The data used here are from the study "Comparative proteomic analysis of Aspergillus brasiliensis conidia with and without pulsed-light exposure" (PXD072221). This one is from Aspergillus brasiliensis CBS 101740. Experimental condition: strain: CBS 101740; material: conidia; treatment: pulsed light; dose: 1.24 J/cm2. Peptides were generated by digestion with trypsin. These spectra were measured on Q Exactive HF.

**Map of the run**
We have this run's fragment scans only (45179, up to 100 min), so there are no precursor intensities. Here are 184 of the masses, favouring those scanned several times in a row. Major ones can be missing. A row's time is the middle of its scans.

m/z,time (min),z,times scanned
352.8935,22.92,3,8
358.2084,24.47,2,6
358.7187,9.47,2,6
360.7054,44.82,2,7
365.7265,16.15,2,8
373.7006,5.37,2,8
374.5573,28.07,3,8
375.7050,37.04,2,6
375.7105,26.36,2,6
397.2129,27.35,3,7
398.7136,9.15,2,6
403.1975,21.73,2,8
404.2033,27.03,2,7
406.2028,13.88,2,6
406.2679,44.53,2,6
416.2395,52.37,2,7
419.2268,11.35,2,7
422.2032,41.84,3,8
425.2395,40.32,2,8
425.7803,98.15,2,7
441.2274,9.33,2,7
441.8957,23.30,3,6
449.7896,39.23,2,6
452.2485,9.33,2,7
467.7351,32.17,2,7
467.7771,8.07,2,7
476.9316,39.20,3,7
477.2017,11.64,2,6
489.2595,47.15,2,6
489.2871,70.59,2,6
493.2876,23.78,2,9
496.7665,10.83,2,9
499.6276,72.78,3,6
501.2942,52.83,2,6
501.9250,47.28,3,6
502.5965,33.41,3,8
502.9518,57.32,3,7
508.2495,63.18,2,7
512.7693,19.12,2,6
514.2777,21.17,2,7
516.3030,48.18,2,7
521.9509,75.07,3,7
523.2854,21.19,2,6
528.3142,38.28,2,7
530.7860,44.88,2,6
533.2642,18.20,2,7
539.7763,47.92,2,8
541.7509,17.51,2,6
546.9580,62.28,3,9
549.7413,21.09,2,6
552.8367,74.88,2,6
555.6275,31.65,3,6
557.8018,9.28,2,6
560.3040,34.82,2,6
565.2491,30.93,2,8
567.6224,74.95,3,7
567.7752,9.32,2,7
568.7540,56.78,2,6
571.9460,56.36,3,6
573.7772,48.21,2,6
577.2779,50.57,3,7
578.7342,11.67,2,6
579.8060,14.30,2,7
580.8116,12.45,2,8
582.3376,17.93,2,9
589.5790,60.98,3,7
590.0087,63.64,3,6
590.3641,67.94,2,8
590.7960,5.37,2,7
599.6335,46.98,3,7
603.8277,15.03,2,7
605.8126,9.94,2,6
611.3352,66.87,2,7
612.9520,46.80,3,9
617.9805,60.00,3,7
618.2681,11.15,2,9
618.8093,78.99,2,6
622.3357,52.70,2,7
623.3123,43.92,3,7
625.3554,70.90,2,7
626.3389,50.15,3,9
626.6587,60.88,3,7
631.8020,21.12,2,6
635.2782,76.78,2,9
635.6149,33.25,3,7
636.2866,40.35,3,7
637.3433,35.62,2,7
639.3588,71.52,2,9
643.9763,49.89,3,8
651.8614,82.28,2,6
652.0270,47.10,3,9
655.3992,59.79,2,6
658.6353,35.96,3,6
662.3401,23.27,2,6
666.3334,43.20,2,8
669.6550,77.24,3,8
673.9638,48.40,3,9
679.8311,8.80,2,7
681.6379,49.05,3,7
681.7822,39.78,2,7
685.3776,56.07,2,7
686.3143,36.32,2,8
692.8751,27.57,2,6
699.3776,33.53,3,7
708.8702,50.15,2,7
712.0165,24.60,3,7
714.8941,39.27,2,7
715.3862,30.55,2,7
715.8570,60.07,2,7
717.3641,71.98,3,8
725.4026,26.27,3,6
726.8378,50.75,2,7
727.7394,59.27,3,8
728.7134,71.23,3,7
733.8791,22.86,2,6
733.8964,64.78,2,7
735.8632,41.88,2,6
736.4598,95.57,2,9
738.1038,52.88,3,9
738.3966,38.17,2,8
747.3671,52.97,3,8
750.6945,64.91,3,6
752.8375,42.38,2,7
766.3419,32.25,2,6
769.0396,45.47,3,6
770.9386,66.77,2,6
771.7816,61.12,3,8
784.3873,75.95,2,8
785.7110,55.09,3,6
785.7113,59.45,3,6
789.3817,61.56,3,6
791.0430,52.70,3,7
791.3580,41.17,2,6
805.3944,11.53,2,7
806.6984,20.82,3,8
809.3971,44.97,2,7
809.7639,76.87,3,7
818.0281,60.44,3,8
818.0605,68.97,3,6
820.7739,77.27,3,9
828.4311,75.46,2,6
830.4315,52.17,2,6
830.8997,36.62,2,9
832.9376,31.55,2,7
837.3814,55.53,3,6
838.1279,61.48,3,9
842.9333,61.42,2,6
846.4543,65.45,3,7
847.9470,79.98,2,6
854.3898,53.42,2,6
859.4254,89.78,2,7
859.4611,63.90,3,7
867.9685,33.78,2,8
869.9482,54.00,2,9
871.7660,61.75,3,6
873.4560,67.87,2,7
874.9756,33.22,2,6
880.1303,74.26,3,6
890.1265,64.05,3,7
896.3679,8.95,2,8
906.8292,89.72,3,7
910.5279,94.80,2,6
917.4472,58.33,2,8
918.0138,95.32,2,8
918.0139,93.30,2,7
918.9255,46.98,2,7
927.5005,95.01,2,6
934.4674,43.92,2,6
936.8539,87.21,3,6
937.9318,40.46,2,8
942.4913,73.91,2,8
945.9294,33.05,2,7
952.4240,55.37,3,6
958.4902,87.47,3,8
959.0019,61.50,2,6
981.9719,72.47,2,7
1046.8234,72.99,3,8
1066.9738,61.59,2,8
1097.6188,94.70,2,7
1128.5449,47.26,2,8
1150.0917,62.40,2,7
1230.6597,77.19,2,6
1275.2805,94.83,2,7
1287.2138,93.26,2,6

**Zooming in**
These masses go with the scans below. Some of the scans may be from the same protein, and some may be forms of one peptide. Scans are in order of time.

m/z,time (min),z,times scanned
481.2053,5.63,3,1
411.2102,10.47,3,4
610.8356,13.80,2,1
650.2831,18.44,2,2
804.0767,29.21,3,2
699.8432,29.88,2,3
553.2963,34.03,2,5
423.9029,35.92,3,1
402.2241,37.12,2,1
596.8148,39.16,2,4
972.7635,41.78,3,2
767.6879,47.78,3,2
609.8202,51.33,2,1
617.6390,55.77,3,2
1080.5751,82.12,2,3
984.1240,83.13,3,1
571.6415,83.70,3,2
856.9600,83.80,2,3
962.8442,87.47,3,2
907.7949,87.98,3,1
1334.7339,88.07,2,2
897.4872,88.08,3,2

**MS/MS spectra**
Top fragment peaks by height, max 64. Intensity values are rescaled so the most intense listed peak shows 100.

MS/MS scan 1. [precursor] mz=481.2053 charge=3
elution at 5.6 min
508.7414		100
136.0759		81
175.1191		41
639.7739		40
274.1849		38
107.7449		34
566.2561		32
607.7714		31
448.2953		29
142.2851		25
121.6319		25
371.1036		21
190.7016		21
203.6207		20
Candidates:
1. YM(ox)DTRPDEQDR (confidence 0.90)
Ion assignments:
Y immonium	136.08
y1	175.12
y8²⁺	508.74
y9²⁺	566.26
y10-CH4SO²⁺	607.77
y10²⁺	639.77

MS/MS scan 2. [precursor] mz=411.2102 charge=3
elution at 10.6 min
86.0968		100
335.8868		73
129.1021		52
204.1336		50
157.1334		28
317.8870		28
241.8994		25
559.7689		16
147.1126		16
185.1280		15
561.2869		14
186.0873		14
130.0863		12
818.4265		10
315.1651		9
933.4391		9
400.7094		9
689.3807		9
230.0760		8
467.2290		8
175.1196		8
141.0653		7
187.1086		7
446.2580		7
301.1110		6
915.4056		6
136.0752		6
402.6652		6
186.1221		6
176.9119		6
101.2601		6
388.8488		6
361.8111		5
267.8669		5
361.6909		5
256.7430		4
Candidates:
1. LANDEKDLEGK (confidence 0.99)
Ion assignments:
L/I immonium	86.10
y1-H2O	129.10
y1-NH3	130.09
y1	147.11
a2	157.13
b2	185.13
internal AN	186.09
y2-H2O	186.12
y2-NH3	187.11
y2	204.13
internal ND	230.08
internal AND	301.11
y3-H2O	315.17
y7-H2O²⁺	400.71
y4	446.26
y8²⁺	467.23
y10²⁺	559.77
y5	561.29
y6	689.38
y7	818.43

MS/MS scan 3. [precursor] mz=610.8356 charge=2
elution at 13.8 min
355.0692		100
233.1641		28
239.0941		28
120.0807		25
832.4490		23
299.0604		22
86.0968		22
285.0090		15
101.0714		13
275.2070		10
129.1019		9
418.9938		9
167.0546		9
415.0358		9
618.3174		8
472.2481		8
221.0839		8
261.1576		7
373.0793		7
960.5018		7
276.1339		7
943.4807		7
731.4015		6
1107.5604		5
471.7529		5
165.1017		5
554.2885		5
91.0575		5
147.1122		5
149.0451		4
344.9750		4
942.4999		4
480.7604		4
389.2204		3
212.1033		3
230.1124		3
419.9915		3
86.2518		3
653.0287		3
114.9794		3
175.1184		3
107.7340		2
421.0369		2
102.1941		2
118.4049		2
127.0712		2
Candidates:
1. IFQTINNDKK (confidence 0.99)
Ion assignments:
L/I immonium	86.10
Q immonium	101.07
F immonium	120.08
y1-H2O	129.10
y1	147.11
a2	233.16
b2	261.16
y2	275.21
b3	389.22
y8-H2O²⁺	471.75
b4-H2O	472.25
y8²⁺	480.76
y9²⁺	554.29
y5	618.32
y6	731.40
y7	832.45
y8-H2O	942.50
y8-NH3	943.48
y8	960.50
y9	1107.56

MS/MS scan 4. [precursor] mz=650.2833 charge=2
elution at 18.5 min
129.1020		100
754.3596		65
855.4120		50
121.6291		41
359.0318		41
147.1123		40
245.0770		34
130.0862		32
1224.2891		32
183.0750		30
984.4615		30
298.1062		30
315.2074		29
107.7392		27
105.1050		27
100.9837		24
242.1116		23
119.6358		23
Candidates:
1. EADETYDTVEK (confidence 0.90)
Ion assignments:
y1-H2O	129.10
y1-NH3	130.09
y1	147.11
b2-H2O	183.08
internal DE	245.08
b3-H2O	298.11
y6	754.36
y7	855.41
y8	984.46

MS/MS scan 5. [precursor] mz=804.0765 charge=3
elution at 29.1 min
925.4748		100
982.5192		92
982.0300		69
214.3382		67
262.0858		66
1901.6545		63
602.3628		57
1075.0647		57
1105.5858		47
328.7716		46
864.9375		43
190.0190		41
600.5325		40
Candidates:
1. NM(ox)SVIAHVDHGKSTLSDSLVQR (confidence 0.60)
Ion assignments:
b2	262.09
y5	602.36
y17²⁺	925.47
y18²⁺	982.03
y20²⁺	1075.06
y10	1105.59

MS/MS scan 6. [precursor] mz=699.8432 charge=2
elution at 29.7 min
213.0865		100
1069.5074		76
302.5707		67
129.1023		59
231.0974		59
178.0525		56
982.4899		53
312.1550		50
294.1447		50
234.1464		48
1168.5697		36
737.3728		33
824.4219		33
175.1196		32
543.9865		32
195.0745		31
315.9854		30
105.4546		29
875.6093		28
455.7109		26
Candidates:
1. ETVSGTSSMTALSK (confidence 0.90)
Ion assignments:
y1-H2O	129.10
b2-H2O	213.09
b2	231.10
y2	234.15
b3-H2O	312.16
y7	737.37
y8	824.42
y10	982.49
y11	1069.51
y12	1168.57

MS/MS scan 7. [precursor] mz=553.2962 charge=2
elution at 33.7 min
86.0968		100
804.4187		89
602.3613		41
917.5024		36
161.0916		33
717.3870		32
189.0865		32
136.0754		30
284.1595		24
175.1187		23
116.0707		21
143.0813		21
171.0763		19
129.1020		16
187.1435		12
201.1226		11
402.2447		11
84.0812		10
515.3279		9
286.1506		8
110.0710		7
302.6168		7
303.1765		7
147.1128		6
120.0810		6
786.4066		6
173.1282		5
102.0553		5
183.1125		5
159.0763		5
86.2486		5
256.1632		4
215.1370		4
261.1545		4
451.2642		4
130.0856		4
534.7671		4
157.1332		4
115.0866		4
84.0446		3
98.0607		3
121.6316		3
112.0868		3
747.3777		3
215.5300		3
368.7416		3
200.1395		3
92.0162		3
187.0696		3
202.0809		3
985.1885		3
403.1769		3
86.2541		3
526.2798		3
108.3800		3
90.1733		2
Candidates:
1. STLSDSLVQR (confidence 0.99)
Ion assignments:
Q-NH3 immonium	84.04
L/I immonium	86.10
R-NH3 immonium	112.09
a2	161.09
b2-H2O	171.08
internal LS-CO	173.13
y1	175.12
internal LS-H2O	183.11
internal TL-CO	187.14
b2	189.09
internal LS	201.12
internal TL	215.14
b3-H2O	284.16
y2-NH3	286.15
y2	303.18
y3	402.24
y4	515.33
y5	602.36
y6	717.39
y7-H2O	786.41
y7	804.42
y8	917.50

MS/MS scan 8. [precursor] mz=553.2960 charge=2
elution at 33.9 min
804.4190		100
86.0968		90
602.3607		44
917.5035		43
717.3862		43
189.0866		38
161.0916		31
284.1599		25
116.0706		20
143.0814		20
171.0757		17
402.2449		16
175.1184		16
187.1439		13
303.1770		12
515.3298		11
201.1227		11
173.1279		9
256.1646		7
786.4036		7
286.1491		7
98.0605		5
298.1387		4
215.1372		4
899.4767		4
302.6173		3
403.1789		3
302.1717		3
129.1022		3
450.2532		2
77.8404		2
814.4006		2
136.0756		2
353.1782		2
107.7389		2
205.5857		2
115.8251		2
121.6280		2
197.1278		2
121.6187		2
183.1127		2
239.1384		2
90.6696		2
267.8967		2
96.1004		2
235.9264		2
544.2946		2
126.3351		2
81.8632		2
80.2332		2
The same precursor as scan 7 and at about the same time. The peaks in common include that scan's y1, y2, y3, y4, y5, y6, y7 and y8.
Candidates:
1. STLSDSLVQR (confidence 0.99)
Ion assignments:
L/I immonium	86.10
a2	161.09
b2-H2O	171.08
internal LS-CO	173.13
y1	175.12
internal LS-H2O	183.11
internal TL-CO	187.14
b2	189.09
internal TL-H2O	197.13
internal LS	201.12
internal TL	215.14
b3-H2O	284.16
y2-NH3	286.15
b3	302.17
y2	303.18
y3	402.24
internal LSDS	403.18
y8-H2O²⁺	450.25
y4	515.33
parent-H2O²⁺	544.29
y5	602.36
y6	717.39
y7-H2O	786.40
y7	804.42
y8	917.50

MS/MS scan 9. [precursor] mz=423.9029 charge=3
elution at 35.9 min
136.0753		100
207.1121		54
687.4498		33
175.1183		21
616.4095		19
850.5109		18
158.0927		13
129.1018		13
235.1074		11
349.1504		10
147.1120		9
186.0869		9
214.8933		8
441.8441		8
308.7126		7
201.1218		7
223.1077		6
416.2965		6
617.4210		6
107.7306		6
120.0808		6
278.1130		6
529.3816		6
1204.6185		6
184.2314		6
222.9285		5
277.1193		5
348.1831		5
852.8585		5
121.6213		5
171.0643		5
Candidates:
1. AYNAYASILKR (confidence 0.99)
Ion assignments:
Y immonium	136.08
y1-NH3	158.09
y1	175.12
internal NA	186.09
internal SI	201.12
a2	207.11
b2	235.11
internal YN	278.11
y5²⁺	308.71
b3	349.15
y3	416.30
y4	529.38
y5	616.41
y6	687.45
y7	850.51

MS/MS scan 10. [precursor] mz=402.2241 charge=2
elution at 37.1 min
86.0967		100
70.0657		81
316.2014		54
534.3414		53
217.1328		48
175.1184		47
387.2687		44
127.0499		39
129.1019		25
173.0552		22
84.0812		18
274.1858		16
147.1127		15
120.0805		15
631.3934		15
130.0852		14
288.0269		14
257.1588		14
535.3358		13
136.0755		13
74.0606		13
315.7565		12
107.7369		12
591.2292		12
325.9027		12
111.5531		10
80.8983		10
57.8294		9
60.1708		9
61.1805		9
Candidates:
1. GDPFIVR (confidence 0.99)
Ion assignments:
P immonium	70.07
L/I immonium	86.10
F immonium	120.08
b2	173.06
y1	175.12
y2-NH3	257.16
y2	274.19
y5²⁺	316.20
y3	387.27
y4	534.34
y5	631.39

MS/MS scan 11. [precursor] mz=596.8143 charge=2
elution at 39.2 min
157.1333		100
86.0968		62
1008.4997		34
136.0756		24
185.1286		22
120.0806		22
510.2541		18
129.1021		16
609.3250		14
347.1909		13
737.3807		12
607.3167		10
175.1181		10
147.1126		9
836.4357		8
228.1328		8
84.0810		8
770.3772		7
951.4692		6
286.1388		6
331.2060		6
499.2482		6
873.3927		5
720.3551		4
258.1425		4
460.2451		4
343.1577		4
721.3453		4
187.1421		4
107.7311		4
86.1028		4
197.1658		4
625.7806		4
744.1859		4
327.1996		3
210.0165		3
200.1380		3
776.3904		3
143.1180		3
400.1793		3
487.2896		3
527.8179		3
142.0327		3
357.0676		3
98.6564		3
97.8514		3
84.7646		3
Candidates:
1. ALGDVQVYAEK (confidence 0.99)
Ion assignments:
K-NH3 immonium	84.08
L/I immonium	86.10
y1-H2O	129.10
Y immonium	136.08
y1	147.11
a2	157.13
b2	185.13
internal VQ-CO	200.14
internal VQ	228.13
y2-H2O	258.14
internal LGD	286.14
internal VQV	327.20
internal DVQ	343.16
y3	347.19
internal GDVQ	400.18
y4	510.25
y5	609.33
y6-NH3	720.36
y6	737.38
y7	836.44
y8	951.47
y9	1008.50

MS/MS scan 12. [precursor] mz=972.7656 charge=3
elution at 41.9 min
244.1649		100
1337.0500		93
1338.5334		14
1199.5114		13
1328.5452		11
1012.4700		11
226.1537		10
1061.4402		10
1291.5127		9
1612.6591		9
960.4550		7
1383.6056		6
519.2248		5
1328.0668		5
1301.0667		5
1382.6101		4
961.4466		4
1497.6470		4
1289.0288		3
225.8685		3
Candidates:
1. YRGETLYEGPTDDDC(cam)AIGIRDC(cam)DPK (confidence 0.90)
Ion assignments:
y2-H2O	226.15
y2	244.16
y4	519.22
y8	960.46
b8	1012.47
b21²⁺	1199.51
b23-H2O²⁺	1328.07
b23-NH3²⁺	1328.55
b23²⁺	1337.05
b12	1382.61
b12 13C	1383.61
b13	1497.65
b14	1612.66

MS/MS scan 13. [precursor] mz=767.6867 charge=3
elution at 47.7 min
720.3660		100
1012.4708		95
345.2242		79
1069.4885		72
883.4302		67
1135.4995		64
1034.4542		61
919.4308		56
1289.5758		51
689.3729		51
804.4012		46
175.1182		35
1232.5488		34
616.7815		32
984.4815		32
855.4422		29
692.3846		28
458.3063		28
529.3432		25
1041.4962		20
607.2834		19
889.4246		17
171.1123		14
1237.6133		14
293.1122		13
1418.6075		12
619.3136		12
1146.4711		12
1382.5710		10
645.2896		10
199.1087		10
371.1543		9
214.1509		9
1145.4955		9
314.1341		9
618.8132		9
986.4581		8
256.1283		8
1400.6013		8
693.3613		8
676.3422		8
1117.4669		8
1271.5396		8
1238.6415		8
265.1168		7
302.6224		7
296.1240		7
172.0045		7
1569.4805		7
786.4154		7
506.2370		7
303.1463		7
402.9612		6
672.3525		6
Candidates:
1. YRGETLYEGPTDDDC(cam)AIGIR (confidence 0.99)
Ion assignments:
internal IG	171.11
y1	175.12
internal PT	199.11
internal GPT	256.13
internal YE-CO	265.12
internal YE	293.11
internal PTD-H2O	296.12
b2-NH3	303.15
internal PTD	314.13
y3	345.22
internal GPTD	371.15
y4	458.31
b4	506.24
y5	529.34
b5	607.28
y11²⁺	616.78
y12²⁺	645.29
y6-NH3	672.35
y6	689.37
b6	720.37
y7	804.40
b7	883.43
y8	919.43
a8	984.48
b8	1012.47
y9	1034.45
a9	1041.50
b9	1069.49
y10	1135.50
y11	1232.55
y12	1289.58
y13-H2O	1400.60
y13	1418.61

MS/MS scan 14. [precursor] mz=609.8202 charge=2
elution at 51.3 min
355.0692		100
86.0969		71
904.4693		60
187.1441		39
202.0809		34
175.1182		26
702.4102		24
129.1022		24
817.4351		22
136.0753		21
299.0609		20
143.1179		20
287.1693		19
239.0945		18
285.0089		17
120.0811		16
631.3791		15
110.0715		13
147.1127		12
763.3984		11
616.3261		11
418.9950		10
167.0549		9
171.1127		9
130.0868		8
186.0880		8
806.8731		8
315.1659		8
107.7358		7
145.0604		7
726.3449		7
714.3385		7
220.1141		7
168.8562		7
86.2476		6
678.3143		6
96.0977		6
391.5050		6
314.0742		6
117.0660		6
Candidates:
1. SGGLSDATEILR (confidence 0.99)
Ion assignments:
L/I immonium	86.10
a2	117.07
b2	145.06
y1	175.12
b3	202.08
a4	287.17
b4	315.17
y5	631.38
y6	702.41
y7	817.44
y8	904.47

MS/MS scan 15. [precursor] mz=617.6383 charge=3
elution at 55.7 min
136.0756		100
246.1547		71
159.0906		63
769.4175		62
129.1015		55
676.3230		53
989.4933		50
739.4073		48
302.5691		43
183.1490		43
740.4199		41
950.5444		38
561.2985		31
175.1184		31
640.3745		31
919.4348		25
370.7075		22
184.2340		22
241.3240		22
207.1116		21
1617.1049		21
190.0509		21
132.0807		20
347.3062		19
Candidates:
1. ARLLADEYGWDVTDAR (confidence 0.99)
Ion assignments:
Y immonium	136.08
W immonium	159.09
y1	175.12
y2	246.15
y5	561.30
b6	640.37
y6	676.32
b7	769.42
b9	989.49

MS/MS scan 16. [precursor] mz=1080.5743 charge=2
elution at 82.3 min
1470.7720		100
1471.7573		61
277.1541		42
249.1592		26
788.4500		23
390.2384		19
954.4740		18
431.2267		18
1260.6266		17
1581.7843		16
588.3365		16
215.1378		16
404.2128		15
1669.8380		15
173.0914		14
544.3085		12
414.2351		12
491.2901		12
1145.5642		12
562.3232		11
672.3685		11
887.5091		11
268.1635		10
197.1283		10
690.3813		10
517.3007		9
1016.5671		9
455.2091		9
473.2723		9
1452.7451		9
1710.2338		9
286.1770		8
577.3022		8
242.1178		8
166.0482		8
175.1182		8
Candidates:
1. LYLTAQPLDEEVSLAIEAGK (confidence 0.99)
Ion assignments:
internal TA	173.09
internal LT-H2O	197.13
internal LT	215.14
a2	249.16
internal LTA-H2O	268.16
b2	277.15
internal LTA	286.18
b3	390.24
y4	404.21
internal LTAQ	414.24
b4-H2O	473.27
b4	491.29
y5	517.30
b5-H2O	544.31
b5	562.32
y6	588.34
b6-H2O	672.37
b6	690.38
y8	788.45
y9	887.51
y10	1016.57
y12	1260.63
y14-H2O	1452.75
y14	1470.77
y15-NH3	1581.78
y16	1669.84

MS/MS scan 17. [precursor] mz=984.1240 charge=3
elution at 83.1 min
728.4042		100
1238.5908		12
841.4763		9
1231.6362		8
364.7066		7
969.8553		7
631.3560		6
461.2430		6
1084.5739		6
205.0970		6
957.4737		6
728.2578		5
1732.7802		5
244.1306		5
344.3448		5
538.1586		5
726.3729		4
Candidates: unknown

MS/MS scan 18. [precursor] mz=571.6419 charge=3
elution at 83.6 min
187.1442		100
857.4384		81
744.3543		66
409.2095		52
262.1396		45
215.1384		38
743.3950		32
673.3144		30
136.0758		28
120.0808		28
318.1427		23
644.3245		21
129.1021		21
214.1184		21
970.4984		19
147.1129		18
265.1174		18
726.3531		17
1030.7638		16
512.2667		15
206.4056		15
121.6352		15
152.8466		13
Candidates:
1. TIESVNVIIATYFDK (confidence 0.99)
Ion assignments:
F immonium	120.08
y1-H2O	129.10
Y immonium	136.08
y1	147.11
a2	187.14
internal VN	214.12
b2	215.14
y2	262.14
internal TY	265.12
y3	409.21
b5-H2O	512.27
b6	644.32
y5	673.31
b7	743.40
y6	744.35
y7	857.44

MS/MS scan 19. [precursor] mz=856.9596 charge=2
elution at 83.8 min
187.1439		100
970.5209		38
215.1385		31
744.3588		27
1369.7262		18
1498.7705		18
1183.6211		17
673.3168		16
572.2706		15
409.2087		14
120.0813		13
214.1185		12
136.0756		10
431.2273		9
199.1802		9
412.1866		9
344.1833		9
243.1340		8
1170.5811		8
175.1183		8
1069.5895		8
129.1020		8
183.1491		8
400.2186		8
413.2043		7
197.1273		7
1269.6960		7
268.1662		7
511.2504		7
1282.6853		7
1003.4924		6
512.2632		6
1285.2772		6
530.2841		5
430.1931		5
The same neutral mass as scan 18, at another charge and at about the same time. The peaks in common include that scan's b2, y3, y5 and y6.
Candidates:
1. TIESVNVIIATYFDK (confidence 0.99)
Ion assignments:
F immonium	120.08
y1-H2O	129.10
Y immonium	136.08
a2	187.14
b2-H2O	197.13
internal VN	214.12
b2	215.14
internal IE	243.13
b3	344.18
internal SVNV	400.22
y3	409.21
internal TYF	412.19
b4-H2O	413.20
internal ESVN	430.19
b5-H2O	512.26
b5	530.28
y4	572.27
y5	673.32
y6	744.36
y8	970.52
y9	1069.59
y10	1183.62
y11	1282.69
y12	1369.73
y13	1498.77

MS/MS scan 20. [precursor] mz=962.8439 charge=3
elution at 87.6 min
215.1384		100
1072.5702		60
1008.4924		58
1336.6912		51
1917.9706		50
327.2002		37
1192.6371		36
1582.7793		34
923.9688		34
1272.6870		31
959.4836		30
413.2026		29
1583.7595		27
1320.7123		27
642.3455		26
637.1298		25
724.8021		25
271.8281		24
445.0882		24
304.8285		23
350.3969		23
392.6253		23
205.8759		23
Against scan 18, this peptide measures about 1173.61 Da heavier. Recurring here: that scan's b2. Shifted by that mass: that scan's y1 to 1320.71 (y12 here), y6 to 1917.97 (y17 here).
Candidates:
1. TIESVNVIIATYFDKALGDVQVYAEK (confidence 0.90)
Ion assignments:
b2	215.14
internal NVI	327.20
b4-H2O	413.20
y16²⁺	923.97
y17²⁺	959.48
y9	1008.49
y19²⁺	1072.57
y11	1192.64
y12	1320.71
y24²⁺	1336.69
y17	1917.97

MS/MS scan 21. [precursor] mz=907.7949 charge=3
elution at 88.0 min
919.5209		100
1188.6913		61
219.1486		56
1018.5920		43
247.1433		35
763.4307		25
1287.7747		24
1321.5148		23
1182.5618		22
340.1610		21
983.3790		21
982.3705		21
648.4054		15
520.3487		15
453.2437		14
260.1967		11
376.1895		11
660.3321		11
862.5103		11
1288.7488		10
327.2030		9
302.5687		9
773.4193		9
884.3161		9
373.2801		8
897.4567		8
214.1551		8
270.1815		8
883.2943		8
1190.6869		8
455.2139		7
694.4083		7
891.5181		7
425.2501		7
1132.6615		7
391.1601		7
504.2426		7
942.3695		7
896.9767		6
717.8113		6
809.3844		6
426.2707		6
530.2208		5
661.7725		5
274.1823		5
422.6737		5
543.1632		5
Candidates:
1. FVEPIEDVPAGNIVGLVGVDQFLLK with an iron(III) ion in place of three protons (+52.911 Da) (unlocalised) (confidence 0.90)
Ion assignments:
a2	219.15
b2	247.14
y2	260.20
internal IVG	270.18
internal NIV	327.20
internal PAGN	340.16
y3	373.28
b3	376.19
internal DQF	391.16
internal PAGNI	453.24
internal DQFL	504.24
y4	520.35
y5	648.41
y6	763.43
y7	862.51
b7	883.29
y8	919.52
b8	982.37
b8 13C	983.38
y9	1018.59
y11	1188.69
y12	1287.77
b12	1321.51

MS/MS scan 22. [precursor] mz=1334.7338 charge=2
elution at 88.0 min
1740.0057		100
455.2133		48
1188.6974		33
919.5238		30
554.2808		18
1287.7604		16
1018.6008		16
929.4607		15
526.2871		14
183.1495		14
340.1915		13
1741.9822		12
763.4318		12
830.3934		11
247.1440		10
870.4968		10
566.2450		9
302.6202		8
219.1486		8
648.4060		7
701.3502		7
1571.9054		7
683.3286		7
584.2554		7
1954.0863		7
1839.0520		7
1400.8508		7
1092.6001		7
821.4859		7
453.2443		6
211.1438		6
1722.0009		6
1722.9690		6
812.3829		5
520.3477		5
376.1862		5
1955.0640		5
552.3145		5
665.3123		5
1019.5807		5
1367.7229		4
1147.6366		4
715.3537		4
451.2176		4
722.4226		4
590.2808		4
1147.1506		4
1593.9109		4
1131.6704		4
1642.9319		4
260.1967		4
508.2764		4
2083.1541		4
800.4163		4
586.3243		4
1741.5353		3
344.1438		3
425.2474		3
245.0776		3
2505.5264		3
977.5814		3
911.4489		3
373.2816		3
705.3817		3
Against scan 21, this peptide measures about 52.91 Da lighter. Shared peaks include that scan's y3, y4, y5, y6, y8, y9, y11 and y12. Moved by the same mass: scan 21's b7 to 830.39, b8 to 929.46.
Candidates:
1. FVEPIEDVPAGNIVGLVGVDQFLLK (confidence 0.99)
Ion assignments:
internal PI-CO	183.15
internal PI	211.14
a2	219.15
internal ED	245.08
b2	247.14
y2	260.20
internal EDV	344.14
y3	373.28
b3	376.19
internal PAGNI	453.24
internal PIED	455.21
y4	520.35
internal PAGNIV	552.31
internal PIEDV	554.28
b5	586.32
y5	648.41
b6	715.35
y6	763.43
b7-H2O	812.38
b7	830.39
y17²⁺	870.50
b8-H2O	911.45
y8	919.52
b8	929.46
y9	1018.60
y10	1131.67
y22²⁺	1147.15
y11	1188.70
y12	1287.76
y13	1400.85
y15	1571.91
y16	1642.93
y17-H2O	1722.00
y17-NH3	1722.97
y17	1740.01
y18	1839.05
y19	1954.09
y20	2083.15

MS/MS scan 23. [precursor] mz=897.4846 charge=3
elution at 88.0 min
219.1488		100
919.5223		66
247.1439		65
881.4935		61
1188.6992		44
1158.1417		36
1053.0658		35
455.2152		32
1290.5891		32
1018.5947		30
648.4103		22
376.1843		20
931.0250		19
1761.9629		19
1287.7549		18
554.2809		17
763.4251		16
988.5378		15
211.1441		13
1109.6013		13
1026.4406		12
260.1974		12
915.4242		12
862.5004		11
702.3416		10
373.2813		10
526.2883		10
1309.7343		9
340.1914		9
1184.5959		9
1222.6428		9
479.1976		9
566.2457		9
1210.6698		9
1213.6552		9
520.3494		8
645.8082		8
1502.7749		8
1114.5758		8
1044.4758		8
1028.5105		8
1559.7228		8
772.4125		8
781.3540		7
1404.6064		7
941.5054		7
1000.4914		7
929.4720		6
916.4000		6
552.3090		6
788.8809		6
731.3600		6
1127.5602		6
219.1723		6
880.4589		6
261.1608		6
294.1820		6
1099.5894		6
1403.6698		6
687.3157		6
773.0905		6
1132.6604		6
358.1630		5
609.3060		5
Candidates: no peptide assigned

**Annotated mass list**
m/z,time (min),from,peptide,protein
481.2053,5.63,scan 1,YM(ox)DTRPDEQDR,Elongation factor 2 (A0A1L9UWY7)
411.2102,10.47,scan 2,LANDEKDLEGK,Elongation factor 2 (A0A1L9UWY7)
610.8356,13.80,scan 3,IFQTINNDKK,Elongation factor 2 (A0A1L9UWY7)
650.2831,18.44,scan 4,EADETYDTVEK,PH domain-containing protein (A0A1L9UNP8)
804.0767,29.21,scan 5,NM(ox)SVIAHVDHGKSTLSDSLVQR (uncertain),"Elongation factor 2 (A0A1L9UWY7), if the peptide is right"
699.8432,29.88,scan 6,ETVSGTSSMTALSK,Elongation factor 2 (A0A1L9UWY7)
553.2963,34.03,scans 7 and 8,STLSDSLVQR,Elongation factor 2 (A0A1L9UWY7)
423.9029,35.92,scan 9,AYNAYASILKR,PH domain-containing protein (A0A1L9UNP8)
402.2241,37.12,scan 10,GDPFIVR,PH domain-containing protein (A0A1L9UNP8)
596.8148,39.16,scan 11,ALGDVQVYAEK,Elongation factor 2 (A0A1L9UWY7)
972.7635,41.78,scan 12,YRGETLYEGPTDDDC(cam)AIGIRDC(cam)DPK,Elongation factor 2 (A0A1L9UWY7)
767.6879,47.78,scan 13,YRGETLYEGPTDDDC(cam)AIGIR,Elongation factor 2 (A0A1L9UWY7)
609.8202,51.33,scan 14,SGGLSDATEILR,PH domain-containing protein (A0A1L9UNP8)
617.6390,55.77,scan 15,ARLLADEYGWDVTDAR,Elongation factor 2 (A0A1L9UWY7)
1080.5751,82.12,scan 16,LYLTAQPLDEEVSLAIEAGK,Elongation factor 2 (A0A1L9UWY7)
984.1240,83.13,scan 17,not assigned,-
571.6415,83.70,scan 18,TIESVNVIIATYFDK,Elongation factor 2 (A0A1L9UWY7)
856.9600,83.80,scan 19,TIESVNVIIATYFDK,Elongation factor 2 (A0A1L9UWY7)
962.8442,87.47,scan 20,TIESVNVIIATYFDKALGDVQVYAEK,Elongation factor 2 (A0A1L9UWY7)
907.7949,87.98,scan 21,FVEPIEDVPAGNIVGLVGVDQFLLK with an iron(III) ion in place of three protons (+52.911 Da) (unlocalised),Elongation factor 2 (A0A1L9UWY7)
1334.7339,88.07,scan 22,FVEPIEDVPAGNIVGLVGVDQFLLK,Elongation factor 2 (A0A1L9UWY7)
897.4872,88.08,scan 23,not assigned,-

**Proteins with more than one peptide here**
- Scans 1, 2, 3, 6, 7, 8, 11, 12, 13, 15, 16, 18, 19, 20, 21 and 22: 13 peptides of Elongation factor 2 (ASPBRDRAFT_400991, A0A1L9UWY7). These scans cover residues 21-30, 44-54, 170-195, 273-282, 296-306, 340-364, 430-454, 554-567, 575-594 and 605-620 of its 832 residues. Scan 5 may belong here too.
- Scans 4, 9, 10 and 14: 4 peptides of PH domain-containing protein (ASPBRDRAFT_53404, A0A1L9UNP8). These scans cover residues 220-231, 312-318 and 360-381 of its 834 residues.